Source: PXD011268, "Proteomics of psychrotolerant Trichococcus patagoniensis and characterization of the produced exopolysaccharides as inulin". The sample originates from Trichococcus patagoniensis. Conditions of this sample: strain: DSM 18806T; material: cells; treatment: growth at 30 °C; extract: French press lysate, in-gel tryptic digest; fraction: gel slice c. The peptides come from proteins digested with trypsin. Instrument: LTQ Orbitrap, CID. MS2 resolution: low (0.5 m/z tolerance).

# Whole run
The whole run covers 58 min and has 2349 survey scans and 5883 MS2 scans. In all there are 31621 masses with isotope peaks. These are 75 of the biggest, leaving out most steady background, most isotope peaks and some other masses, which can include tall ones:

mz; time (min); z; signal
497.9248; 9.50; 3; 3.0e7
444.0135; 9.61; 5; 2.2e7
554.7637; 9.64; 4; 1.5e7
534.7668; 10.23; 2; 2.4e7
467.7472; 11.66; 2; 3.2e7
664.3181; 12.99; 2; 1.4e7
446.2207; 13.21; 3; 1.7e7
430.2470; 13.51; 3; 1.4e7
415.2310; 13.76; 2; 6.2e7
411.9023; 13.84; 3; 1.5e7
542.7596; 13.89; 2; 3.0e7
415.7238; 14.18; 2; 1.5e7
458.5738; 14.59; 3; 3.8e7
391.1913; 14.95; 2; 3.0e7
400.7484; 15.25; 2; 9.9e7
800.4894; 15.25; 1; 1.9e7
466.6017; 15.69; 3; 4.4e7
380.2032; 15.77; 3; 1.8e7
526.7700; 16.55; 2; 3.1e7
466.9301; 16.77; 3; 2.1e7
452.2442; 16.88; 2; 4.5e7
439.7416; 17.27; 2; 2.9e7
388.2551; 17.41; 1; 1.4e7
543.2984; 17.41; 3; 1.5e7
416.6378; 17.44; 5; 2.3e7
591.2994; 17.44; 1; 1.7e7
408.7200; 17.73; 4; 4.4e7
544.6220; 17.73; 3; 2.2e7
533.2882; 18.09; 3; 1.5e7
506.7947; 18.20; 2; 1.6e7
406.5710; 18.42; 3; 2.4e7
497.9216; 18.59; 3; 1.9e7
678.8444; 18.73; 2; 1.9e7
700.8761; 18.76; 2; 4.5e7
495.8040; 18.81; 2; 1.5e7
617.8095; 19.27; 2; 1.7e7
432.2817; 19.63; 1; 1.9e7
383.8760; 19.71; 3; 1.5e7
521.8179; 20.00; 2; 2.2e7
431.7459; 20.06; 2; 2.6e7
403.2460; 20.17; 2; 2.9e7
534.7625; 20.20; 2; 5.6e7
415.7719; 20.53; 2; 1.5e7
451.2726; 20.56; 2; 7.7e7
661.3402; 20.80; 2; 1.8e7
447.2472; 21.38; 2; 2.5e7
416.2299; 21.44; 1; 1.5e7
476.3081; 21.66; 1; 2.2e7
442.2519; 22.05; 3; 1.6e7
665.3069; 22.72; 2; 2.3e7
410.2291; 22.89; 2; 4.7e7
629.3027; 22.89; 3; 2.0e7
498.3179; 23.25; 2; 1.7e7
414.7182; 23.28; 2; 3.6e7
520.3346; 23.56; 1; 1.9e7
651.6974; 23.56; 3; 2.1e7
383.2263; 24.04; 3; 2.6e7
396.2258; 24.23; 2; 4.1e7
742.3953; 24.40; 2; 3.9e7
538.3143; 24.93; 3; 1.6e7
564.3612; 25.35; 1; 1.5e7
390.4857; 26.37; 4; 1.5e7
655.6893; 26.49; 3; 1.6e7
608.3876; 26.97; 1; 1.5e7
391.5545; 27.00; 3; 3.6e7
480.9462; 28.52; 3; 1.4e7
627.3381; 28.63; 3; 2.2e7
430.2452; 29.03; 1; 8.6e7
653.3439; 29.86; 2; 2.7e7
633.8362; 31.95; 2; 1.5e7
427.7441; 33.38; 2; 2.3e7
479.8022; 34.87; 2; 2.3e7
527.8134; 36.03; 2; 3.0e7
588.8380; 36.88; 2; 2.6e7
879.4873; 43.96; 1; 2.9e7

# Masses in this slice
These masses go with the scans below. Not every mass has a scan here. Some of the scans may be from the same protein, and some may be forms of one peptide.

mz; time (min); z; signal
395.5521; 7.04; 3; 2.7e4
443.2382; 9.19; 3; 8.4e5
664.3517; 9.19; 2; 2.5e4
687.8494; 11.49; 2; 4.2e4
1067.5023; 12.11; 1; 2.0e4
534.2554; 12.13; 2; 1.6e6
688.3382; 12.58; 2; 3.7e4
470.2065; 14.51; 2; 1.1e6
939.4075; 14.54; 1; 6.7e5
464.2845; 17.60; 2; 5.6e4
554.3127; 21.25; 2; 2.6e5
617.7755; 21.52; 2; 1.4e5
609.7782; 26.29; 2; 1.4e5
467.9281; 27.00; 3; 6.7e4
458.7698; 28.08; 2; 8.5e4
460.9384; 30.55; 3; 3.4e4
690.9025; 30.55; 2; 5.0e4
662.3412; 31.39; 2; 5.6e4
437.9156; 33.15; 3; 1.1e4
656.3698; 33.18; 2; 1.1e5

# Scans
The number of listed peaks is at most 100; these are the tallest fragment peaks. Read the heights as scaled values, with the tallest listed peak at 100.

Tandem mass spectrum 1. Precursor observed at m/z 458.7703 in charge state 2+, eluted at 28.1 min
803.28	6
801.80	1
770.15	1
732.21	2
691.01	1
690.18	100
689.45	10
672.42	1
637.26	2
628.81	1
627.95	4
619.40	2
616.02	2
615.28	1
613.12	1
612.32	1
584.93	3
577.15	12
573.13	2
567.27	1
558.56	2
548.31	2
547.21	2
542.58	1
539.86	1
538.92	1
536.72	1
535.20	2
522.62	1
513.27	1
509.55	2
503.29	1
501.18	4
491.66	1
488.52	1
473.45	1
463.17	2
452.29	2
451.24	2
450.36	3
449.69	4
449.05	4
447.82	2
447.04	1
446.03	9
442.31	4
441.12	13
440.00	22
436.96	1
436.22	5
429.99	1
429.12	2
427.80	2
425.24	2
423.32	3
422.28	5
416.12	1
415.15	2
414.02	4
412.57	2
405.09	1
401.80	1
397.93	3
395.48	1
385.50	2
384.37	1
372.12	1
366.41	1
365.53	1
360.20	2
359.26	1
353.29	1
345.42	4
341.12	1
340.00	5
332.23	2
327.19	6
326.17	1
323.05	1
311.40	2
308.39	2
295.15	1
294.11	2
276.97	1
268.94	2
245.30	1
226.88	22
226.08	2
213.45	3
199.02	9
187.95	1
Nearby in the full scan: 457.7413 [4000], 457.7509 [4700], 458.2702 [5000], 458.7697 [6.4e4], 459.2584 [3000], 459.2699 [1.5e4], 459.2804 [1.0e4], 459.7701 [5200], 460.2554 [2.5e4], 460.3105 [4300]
Explained peaks:
y4	463.17
y5 +N	577.15
y6 +L	690.18
y7 +L	803.28
b2 +LL	226.88
b3 +L	340.00
y4-NH3	446.03
b4-H2O	436.22
a2	199.02
prec-H2O++	449.69
y4-NH3 M+1	447.04
y6 M+1	691.01
Candidates: {"LLLNMNAK": 0.99}

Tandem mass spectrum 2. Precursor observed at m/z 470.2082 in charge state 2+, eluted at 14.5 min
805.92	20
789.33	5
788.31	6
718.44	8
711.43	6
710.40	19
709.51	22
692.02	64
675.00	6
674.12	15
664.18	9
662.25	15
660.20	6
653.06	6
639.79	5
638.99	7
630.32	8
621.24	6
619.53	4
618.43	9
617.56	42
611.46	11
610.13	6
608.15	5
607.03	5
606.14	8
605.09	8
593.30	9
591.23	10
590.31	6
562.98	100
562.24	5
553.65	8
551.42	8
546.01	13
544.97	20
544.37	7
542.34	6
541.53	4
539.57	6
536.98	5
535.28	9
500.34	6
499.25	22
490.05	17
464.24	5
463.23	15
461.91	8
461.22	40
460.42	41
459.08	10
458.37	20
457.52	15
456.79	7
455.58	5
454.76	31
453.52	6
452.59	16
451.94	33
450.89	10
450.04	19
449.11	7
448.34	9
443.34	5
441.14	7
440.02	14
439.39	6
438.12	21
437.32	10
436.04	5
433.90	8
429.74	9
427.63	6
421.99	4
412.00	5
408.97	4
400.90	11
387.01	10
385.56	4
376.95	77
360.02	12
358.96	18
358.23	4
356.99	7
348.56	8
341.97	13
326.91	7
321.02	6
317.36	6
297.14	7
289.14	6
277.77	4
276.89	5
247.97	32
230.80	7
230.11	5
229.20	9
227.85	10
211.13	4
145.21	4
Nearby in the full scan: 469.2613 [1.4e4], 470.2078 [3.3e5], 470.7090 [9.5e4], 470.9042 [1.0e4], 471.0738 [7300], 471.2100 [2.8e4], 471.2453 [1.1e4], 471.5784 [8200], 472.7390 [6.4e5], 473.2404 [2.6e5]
Explained peaks:
y2 +ND	247.97
y3 +E	376.95
y4 +I	490.05
y5 +T	591.23
y6 +A	662.25
b4	450.04
b5 +I	562.98
b6 +E	692.02
y3-H2O	358.96
b6-H2O	674.12
a3	321.02
Candidates: {"YNATIEND": 0.99}

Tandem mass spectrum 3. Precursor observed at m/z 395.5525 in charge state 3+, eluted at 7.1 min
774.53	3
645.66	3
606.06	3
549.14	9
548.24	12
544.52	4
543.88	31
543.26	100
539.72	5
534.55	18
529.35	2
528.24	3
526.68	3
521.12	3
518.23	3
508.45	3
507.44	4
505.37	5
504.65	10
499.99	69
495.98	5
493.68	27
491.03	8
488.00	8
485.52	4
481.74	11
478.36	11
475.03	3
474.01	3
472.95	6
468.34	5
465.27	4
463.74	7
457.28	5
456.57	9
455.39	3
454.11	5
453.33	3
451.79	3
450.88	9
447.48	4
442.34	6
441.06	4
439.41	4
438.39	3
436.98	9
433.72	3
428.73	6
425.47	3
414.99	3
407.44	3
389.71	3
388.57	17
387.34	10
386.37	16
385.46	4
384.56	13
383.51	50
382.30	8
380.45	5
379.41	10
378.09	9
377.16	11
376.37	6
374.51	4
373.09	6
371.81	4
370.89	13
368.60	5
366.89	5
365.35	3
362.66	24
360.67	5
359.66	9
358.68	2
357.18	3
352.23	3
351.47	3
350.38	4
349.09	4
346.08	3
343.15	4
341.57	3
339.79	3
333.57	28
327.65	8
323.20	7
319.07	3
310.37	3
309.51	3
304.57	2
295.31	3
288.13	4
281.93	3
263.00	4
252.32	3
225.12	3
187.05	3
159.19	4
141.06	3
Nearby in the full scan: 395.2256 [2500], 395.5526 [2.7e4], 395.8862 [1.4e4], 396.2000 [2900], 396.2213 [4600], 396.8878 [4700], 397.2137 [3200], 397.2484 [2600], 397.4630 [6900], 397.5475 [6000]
Explained peaks:
y7	774.53
y8++ +H	456.57
y9++ +S	499.99
y10++ +S	543.26
y10+++	362.66
b2 +VS	187.05
Candidates: {"VSSHEAASKIR": 0.99}

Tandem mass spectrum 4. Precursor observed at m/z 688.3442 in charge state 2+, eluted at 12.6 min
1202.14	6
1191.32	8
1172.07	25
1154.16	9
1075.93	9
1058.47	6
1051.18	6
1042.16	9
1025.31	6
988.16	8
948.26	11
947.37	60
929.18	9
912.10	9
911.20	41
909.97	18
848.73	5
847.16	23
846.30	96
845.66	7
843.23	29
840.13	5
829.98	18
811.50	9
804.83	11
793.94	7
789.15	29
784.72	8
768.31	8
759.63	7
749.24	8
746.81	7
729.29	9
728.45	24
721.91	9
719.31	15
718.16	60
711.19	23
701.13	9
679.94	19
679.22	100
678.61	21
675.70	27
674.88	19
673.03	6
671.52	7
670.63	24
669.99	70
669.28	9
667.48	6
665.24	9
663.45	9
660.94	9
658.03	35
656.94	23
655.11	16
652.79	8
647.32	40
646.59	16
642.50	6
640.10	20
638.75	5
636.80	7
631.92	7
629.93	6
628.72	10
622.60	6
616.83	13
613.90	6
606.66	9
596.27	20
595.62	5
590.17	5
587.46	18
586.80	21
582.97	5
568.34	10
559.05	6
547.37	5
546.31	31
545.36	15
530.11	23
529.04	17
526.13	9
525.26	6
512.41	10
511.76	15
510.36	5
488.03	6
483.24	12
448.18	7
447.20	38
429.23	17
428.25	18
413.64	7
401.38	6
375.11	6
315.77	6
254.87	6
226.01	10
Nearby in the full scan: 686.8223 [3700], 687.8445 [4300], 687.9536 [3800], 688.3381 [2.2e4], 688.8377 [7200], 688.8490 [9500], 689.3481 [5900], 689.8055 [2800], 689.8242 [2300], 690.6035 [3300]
Explained peaks:
y4	447.20
y5 +V	546.31
y6 +T	647.32
y7 +A	718.16
y8 +A	789.15
y9 +G	846.30
y10 +T	947.37
y12 +N[+0.9840]E	1191.32
y12++	596.27
y13++ +A	631.92
b5	530.11
b7 +GA	658.03
b10 +ATV	929.18
y5-NH3	529.04
y11-H2O	1058.47
b7-H2O	640.10
b8-H2O	711.19
b10-H2O	911.20
b11-H2O	1025.31
a6	559.05
prec-H2O++	679.22
y4 M+1	448.18
y5 M+1	547.37
y7 M+1	719.31
y9 M+1	847.16
b10-H2O M+1	912.10
y10 M+1	948.26
Candidates: {"LAN[+0.9840]ETGAATVNEGK": 0.95}

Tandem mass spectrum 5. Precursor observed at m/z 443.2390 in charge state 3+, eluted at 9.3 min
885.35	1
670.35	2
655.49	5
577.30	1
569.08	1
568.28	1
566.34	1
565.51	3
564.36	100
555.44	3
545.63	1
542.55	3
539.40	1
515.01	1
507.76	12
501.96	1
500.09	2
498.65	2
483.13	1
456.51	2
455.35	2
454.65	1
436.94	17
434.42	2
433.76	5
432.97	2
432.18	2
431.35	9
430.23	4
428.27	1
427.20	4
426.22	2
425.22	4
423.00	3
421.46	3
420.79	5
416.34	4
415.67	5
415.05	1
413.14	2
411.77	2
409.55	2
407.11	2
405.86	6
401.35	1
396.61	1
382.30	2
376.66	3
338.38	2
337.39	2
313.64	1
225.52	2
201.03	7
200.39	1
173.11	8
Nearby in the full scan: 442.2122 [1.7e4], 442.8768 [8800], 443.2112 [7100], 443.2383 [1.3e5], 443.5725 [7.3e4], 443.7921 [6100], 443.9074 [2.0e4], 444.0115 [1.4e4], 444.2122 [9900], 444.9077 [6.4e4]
Explained peaks:
y3 +HDR	427.20
y9++	507.76
y10++ +L	564.36
y10+++	376.66
b2 +TV	201.03
b4-H2O	425.22
a2	173.11
y3 M+1	428.27
Candidates: {"TVLETGATKHDR": 0.99}

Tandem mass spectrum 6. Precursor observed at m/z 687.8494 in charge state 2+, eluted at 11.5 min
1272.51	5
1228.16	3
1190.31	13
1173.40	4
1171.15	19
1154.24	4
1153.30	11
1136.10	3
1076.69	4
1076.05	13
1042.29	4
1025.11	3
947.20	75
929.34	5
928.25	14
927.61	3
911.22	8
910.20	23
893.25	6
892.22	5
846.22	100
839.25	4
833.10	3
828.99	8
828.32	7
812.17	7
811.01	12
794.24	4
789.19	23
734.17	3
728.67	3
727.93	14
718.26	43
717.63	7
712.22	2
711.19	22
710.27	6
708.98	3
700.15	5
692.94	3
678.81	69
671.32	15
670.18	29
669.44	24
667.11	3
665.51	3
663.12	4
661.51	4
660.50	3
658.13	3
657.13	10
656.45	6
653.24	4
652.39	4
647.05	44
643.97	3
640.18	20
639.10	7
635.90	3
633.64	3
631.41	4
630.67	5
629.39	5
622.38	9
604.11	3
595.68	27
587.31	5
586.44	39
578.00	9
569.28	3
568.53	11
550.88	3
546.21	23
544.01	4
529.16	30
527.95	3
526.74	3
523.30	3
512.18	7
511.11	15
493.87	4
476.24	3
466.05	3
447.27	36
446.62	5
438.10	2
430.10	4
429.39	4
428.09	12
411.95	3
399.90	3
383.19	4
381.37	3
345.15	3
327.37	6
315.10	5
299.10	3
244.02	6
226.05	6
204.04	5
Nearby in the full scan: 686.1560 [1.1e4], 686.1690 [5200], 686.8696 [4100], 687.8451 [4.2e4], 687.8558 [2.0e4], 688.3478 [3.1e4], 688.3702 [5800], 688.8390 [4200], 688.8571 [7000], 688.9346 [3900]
Against scan 4, this peptide measures about 0.99 Da lighter. Shared peaks include that scan's y4, y5, y6, y7, y8, y9 and y10.
Explained peaks:
y2 +GK	204.04
y4 +NE	447.27
y5 +V	546.21
y6 +T	647.05
y7 +A	718.26
y8 +A	789.19
y9 +G	846.22
y10 +T	947.20
y12 +NE	1190.31
y12++	595.68
b3 +LAN	299.10
b4 +E	428.09
b5 +T	529.16
b7 +GA	657.13
b8 +A	727.93
b10 +TV	928.25
b11 +N	1042.29
b12 +E	1171.15
y12-NH3	1173.40
y13-H2O++	622.38
b5-H2O	511.11
b7-H2O	639.10
b7-NH3	640.18
b8-H2O	710.27
b8-NH3	711.19
b9-H2O	811.01
b10-H2O	910.20
b12-H2O	1153.30
prec-H2O++	678.81
b7 M+1	658.13
b8-NH3 M+1	712.22
Candidates: {"LANETGAATVNEGK": 0.99}

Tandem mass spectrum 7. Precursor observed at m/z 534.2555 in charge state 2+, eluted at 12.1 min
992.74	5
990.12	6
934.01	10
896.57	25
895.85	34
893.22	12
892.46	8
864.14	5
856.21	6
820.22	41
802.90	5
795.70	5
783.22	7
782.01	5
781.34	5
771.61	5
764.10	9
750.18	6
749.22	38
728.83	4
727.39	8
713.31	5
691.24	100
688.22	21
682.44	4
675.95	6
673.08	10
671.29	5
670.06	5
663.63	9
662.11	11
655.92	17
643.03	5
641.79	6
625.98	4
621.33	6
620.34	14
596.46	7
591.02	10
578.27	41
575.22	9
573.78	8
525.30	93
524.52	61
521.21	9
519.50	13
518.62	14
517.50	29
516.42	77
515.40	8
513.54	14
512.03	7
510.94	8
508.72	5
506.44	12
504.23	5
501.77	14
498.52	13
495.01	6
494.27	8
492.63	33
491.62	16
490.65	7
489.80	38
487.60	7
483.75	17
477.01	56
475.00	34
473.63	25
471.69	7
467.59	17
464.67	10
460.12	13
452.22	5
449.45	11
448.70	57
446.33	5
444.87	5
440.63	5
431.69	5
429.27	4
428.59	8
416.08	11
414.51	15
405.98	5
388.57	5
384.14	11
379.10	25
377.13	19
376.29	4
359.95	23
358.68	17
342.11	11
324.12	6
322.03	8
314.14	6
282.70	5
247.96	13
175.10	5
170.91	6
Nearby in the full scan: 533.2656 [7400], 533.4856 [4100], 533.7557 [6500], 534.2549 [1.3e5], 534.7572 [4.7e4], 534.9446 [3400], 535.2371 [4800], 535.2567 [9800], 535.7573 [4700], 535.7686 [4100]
Compared with scan 2, the neutral mass is about 128.09 Da heavier. Recurring here: that scan's y2, y3, y4, y5 and y6. Moved by the same mass: that scan's b4 to 578.27 (b5 here), b5 to 691.24 (b6 here), b6 to 820.22 (b7 here).
Explained peaks:
y2 +ND	247.96
y3 +E	377.13
y4 +I	489.80
y5 +T	591.02
y6 +A	662.11
b3 +KYN	405.98
b4 +A	477.01
b5 +T	578.27
b6 +I	691.24
b7 +E	820.22
y3-NH3	359.95
b4-NH3	460.12
b6-H2O	673.08
prec-H2O++	525.30
y4 M+1	490.65
Candidates: {"KYNATIEND": 0.99}

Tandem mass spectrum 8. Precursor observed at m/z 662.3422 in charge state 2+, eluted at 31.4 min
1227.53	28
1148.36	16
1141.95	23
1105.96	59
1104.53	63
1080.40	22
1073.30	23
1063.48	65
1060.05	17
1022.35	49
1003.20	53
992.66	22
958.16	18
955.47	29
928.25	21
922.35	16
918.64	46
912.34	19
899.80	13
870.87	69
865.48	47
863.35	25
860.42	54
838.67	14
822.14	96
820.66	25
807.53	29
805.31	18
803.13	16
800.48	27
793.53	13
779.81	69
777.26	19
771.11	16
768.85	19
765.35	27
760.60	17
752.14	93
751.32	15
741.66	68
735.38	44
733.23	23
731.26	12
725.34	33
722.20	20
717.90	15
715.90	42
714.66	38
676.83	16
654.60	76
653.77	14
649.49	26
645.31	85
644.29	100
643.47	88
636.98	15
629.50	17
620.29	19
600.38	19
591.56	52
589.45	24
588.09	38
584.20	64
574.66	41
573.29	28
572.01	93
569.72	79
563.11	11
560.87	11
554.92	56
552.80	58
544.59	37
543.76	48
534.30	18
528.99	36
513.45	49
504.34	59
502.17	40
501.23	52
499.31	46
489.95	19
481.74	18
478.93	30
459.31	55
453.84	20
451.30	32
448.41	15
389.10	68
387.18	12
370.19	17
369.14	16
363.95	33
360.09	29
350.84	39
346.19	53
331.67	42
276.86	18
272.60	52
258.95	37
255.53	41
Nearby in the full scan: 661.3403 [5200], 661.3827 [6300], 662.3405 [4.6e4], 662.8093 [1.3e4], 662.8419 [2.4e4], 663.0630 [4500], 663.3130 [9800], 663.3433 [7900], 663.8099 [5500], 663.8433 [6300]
Explained peaks:
y4	389.10
y7 +YSI	752.14
y8 +L	865.48
y10++ +C[+57.0215]L	569.72
b5	572.01
b7 +YS	822.14
Candidates: {"ANC[+57.0215]LLYSIGNAK": 0.99}

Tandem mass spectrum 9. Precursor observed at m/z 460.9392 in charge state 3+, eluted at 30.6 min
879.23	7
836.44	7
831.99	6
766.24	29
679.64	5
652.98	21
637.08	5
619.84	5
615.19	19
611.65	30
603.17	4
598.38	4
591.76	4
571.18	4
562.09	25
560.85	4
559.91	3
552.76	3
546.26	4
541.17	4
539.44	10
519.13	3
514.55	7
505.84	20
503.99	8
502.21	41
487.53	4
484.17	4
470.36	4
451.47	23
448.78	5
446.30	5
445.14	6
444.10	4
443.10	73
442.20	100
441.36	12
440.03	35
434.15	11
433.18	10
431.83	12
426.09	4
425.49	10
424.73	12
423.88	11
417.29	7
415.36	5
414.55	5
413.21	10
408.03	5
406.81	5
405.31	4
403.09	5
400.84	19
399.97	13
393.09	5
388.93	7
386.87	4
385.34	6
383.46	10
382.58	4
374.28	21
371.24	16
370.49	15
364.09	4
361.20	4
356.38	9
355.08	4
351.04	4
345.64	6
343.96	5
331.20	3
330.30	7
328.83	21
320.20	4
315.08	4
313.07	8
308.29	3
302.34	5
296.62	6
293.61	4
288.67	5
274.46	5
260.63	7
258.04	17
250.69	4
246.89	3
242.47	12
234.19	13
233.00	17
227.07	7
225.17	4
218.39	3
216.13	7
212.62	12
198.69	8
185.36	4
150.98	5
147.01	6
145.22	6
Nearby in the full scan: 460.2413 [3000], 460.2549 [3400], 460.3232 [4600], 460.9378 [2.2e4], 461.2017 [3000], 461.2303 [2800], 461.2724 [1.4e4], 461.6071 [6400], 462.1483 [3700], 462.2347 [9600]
Explained peaks:
y3 +AQR	374.28
y4 +Q	502.21
y5 +I	615.19
y9++	505.84
y10++ +L	562.09
y11++ +V	611.65
b3 +SAV	258.04
b4 +L	371.24
b8	766.24
b9++ +I	440.03
Candidates: {"SAVLPANIIQAQR": 0.98}

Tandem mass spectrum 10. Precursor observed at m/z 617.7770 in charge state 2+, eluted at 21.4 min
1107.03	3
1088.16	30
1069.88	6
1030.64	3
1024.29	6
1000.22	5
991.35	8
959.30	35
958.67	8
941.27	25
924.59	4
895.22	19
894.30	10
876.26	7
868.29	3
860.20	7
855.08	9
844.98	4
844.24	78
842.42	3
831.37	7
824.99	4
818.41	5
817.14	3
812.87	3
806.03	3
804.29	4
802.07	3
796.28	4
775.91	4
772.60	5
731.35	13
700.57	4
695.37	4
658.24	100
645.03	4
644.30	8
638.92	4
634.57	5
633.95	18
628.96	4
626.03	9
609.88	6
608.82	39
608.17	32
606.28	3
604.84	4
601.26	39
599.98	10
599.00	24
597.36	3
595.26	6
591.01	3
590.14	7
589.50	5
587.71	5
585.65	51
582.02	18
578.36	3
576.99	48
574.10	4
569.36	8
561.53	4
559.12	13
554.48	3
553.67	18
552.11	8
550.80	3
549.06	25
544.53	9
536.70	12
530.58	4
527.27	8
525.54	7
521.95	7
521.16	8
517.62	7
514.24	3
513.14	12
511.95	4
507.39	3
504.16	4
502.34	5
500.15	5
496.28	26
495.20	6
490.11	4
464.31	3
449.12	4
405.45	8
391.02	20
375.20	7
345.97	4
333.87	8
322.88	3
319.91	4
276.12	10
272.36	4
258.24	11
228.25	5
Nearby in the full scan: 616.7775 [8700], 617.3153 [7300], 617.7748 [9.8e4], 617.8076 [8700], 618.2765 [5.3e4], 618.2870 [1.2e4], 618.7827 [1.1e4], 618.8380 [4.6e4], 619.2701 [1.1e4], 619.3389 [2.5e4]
Explained peaks:
y2 +EK	276.12
y3 +V	375.20
y4 +E	504.16
y5 +P	601.26
y6 +G	658.24
y7 +W	844.24
y8 +M[+15.9949]	991.35
y8++	496.28
y9++ +D	553.67
y10++ +G	582.02
b4	391.02
b5 +W	576.99
b6 +G	633.95
b7 +P	731.35
b8 +E	860.20
b9 +V	959.30
b10 +E	1088.16
b5-H2O	559.12
b9-H2O	941.27
prec-H2O++	608.82
Candidates: {"AGDM[+15.9949]WGPEVEK": 0.99}

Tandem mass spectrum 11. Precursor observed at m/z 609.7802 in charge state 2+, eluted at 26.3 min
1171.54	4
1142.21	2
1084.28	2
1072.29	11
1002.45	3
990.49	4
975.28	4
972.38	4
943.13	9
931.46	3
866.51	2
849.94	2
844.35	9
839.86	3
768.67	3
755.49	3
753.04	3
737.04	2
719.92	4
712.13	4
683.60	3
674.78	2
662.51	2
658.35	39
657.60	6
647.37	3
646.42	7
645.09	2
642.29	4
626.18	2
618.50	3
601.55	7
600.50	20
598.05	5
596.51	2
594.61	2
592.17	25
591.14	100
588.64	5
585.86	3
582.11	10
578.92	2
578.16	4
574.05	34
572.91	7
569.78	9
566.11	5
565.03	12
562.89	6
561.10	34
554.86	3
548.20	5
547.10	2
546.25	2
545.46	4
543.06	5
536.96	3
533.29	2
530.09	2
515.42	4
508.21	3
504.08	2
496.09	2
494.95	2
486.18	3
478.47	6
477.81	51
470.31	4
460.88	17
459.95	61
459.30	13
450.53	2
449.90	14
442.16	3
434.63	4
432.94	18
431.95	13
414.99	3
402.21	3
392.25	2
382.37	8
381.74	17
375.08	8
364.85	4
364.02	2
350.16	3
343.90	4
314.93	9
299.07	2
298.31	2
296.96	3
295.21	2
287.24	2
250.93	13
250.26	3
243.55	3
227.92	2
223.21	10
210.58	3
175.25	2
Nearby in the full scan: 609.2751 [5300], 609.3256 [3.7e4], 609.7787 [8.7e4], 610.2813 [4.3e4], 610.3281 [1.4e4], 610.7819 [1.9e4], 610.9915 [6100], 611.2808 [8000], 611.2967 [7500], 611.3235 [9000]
Against scan 10, the neutral mass is about 15.99 Da lighter. The peaks in common include scan 10's y4, y6 and y7. Moved by the same mass, divided by the ion's charge: scan 10's b5 to 561.10, b9 to 943.13, b10 to 1072.29, y8 to 975.28, y10++ to 574.05.
Explained peaks:
y4	504.08
y6 +GP	658.35
y7 +W	844.35
y8 +M	975.28
y10++ +GD	574.05
b5	561.10
b9	943.13
b10 +E	1072.29
y4-H2O	486.18
b5-H2O	543.06
prec-H2O++	600.50
Candidates: {"AGDMWGPEVEK": 0.99}

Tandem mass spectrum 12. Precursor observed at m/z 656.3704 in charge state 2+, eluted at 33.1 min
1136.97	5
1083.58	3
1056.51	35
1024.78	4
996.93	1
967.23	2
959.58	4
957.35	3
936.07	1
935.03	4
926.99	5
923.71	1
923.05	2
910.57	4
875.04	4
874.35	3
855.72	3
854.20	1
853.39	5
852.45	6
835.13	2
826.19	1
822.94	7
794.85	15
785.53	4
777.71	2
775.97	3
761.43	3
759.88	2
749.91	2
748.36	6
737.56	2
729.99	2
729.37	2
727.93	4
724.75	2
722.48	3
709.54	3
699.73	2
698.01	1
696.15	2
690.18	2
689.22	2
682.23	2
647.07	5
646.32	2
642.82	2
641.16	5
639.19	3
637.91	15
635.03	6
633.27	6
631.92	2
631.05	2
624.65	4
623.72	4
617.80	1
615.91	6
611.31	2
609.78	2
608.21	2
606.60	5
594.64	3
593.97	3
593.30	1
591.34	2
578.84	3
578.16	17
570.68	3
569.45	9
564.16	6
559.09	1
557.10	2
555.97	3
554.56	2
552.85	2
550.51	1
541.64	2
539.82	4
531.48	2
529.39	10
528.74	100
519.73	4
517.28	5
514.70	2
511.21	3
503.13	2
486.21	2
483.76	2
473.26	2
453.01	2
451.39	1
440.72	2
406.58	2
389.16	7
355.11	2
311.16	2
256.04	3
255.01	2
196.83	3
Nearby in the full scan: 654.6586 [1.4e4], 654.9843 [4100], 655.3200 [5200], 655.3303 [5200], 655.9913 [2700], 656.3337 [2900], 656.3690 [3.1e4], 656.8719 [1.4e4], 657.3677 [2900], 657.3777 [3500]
Explained peaks:
y3 +TIR	389.16
y4 +Q	517.28
y8	959.58
y9 +P	1056.51
y9++	528.74
y10++ +V	578.16
b3 +VGV	256.04
y10-H2O++	569.45
Candidates: {"VGVPDDIVQTIR": 0.99}

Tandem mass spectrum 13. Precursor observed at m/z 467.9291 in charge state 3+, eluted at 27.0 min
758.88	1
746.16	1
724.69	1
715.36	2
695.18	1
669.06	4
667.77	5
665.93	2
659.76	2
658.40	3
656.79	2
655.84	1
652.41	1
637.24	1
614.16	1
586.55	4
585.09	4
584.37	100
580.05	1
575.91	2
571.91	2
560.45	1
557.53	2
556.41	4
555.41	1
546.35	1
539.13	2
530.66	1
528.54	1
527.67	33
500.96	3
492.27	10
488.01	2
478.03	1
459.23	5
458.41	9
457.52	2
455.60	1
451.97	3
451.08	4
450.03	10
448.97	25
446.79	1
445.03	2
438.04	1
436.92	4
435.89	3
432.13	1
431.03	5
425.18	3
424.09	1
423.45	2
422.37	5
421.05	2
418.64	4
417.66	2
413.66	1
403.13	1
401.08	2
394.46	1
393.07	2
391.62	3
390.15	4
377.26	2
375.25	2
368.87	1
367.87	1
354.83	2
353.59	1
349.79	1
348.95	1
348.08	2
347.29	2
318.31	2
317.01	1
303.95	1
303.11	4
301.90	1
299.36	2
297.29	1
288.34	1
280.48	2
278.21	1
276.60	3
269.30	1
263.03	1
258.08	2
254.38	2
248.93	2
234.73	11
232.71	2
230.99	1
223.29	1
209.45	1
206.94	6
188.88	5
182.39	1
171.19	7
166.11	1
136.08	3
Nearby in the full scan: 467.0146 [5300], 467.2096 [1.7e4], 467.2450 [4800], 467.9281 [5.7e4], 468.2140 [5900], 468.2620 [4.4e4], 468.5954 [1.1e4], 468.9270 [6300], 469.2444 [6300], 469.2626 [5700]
Explained peaks:
y9++	527.67
y10++ +I	584.37
b2 +AY	234.73
b6	669.06
a2	206.94
y8++ or b9-H2O++	492.27
Candidates: {"AYIALHM[+15.9949]GQLIR": 0.99}

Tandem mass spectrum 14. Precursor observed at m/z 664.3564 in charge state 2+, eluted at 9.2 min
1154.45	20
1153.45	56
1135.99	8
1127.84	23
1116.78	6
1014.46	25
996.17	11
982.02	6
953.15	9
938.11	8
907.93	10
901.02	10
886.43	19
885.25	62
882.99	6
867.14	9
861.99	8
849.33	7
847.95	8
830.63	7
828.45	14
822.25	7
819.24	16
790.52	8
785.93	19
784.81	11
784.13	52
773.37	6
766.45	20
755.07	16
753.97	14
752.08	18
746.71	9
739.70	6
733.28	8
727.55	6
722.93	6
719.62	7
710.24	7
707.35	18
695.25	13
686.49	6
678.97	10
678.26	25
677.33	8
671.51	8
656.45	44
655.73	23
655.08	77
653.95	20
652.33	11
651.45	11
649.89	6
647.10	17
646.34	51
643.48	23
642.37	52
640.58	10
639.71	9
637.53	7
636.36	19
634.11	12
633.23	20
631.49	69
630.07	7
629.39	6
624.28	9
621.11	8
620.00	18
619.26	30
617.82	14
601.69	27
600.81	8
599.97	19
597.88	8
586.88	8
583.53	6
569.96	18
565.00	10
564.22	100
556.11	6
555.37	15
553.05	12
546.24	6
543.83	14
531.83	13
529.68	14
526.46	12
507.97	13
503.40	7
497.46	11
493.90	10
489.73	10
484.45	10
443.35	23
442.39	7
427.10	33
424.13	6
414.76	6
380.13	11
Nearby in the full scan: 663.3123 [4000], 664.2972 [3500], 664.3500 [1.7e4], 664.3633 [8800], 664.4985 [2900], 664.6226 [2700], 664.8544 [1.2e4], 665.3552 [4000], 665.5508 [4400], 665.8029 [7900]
The same neutral mass as scan 5, in a different charge state and at about the same time. Recurring here: that scan's y3, y9++ and y10++.
Explained peaks:
y3 +HDR	427.10
y4 +K	555.37
y5 +T	656.45
y6 +A	727.55
y7 +G	784.13
y8 +T	885.25
y9 +E	1014.46
y9++	507.97
y10++ +L	564.22
b8	773.37
b11 +KHD	1153.45
y6-NH3	710.24
b4 or y8++	443.35
prec-H2O++	655.08
y8 M+1	886.43
b11 M+1	1154.45
Candidates: {"TVLETGATKHDR": 0.99}

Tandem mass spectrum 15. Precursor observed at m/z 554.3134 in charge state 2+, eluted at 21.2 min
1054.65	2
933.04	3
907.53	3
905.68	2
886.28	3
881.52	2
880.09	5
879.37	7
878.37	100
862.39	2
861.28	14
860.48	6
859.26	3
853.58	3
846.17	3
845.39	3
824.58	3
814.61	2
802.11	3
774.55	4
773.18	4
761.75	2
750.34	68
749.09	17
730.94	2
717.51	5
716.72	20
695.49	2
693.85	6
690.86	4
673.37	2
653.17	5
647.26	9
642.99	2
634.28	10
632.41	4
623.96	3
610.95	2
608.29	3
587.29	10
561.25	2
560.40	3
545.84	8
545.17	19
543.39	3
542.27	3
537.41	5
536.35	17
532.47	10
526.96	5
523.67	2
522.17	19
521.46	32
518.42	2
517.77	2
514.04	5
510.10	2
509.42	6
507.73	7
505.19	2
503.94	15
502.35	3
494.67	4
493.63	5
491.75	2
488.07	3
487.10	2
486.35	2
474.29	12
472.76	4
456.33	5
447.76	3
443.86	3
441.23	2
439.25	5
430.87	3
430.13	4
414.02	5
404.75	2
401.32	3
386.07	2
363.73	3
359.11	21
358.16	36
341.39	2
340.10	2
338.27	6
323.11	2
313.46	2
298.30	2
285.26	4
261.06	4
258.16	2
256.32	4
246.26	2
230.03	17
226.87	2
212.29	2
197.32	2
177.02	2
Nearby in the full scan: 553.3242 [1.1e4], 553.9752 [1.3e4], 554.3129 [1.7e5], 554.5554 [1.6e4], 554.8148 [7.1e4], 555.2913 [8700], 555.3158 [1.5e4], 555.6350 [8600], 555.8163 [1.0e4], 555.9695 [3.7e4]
Explained peaks:
y4	474.29
y5 +L	587.29
y6 +Y	750.34
y7 +Q	878.37
y8++ +K	503.94
b2 +TK	230.03
b3 +Q	358.16
b5 +YL	634.28
y7-H2O	860.48
y7-NH3	861.28
b3-H2O	340.10
b7-NH3	845.39
prec-H2O++	545.17
y7 M+1	879.37
Candidates: {"TKQYLDLAR": 0.99}

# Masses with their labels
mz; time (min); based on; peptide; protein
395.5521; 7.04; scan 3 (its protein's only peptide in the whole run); VSSHEAASKIR; recX (rests on one peptide)
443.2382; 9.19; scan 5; TVLETGATKHDR; thyA
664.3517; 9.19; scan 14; TVLETGATKHDR; thyA
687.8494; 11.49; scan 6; LANETGAATVNEGK; PTS system IIC component (Gat family) (A0A2T5IK24)
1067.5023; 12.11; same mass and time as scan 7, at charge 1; KYNATIEND; PTS system IIC component (Gat family) (A0A2T5IK24)
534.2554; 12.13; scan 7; KYNATIEND; PTS system IIC component (Gat family) (A0A2T5IK24)
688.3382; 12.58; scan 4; LAN[+0.9840]ETGAATVNEGK; PTS system IIC component (Gat family) (A0A2T5IK24)
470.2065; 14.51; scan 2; YNATIEND; PTS system IIC component (Gat family) (A0A2T5IK24)
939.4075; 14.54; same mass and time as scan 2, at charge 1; YNATIEND; PTS system IIC component (Gat family) (A0A2T5IK24)
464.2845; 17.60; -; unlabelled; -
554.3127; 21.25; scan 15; TKQYLDLAR; thyA
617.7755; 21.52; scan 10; AGDM[+15.9949]WGPEVEK; PTS system IIC component (Gat family) (A0A2T5IK24)
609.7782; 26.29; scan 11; AGDMWGPEVEK; PTS system IIC component (Gat family) (A0A2T5IK24)
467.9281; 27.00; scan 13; AYIALHM[+15.9949]GQLIR; Type IV pilus assembly protein PilM (A0A2T5IQB4)
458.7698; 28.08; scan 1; LLLNMNAK; Central glycolytic genes regulator (A0A2T5IN62)
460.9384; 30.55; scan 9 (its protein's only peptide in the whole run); SAVLPANIIQAQR; 6-phosphogluconate dehydrogenase, decarboxylating (A0A2T5ILF1) (rests on one peptide)
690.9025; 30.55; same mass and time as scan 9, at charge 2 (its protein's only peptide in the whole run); SAVLPANIIQAQR; 6-phosphogluconate dehydrogenase, decarboxylating (A0A2T5ILF1) (rests on one peptide)
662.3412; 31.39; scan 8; ANC[+57.0215]LLYSIGNAK; Central glycolytic genes regulator (A0A2T5IN62)
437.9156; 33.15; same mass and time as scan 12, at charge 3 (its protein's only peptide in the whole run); VGVPDDIVQTIR; NAD(P)-dependent dehydrogenase (Short-subunit alcohol dehydrogenase family) (A0A2T5IMX1) (rests on one peptide)
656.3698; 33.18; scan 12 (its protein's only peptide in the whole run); VGVPDDIVQTIR; NAD(P)-dependent dehydrogenase (Short-subunit alcohol dehydrogenase family) (A0A2T5IMX1) (rests on one peptide)

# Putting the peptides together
- Scans 1 and 8: 2 peptides of Central glycolytic genes regulator (C8U37_105160, A0A2T5IN62). These scans cover residues 90-97 and 236-247 of its 345 residues.
- Scans 2, 4, 6, 7, 10 and 11: 4 peptides of PTS system IIC component (Gat family) (C8U37_110108, A0A2T5IK24). These scans cover residues 163-173, 381-394 and 440-448 of its 448 residues.
- Scans 5, 14 and 15: 2 peptides of Thymidylate synthase (thyA, A0A2T5IKT4). These scans cover residues 2-22 of its 315 residues.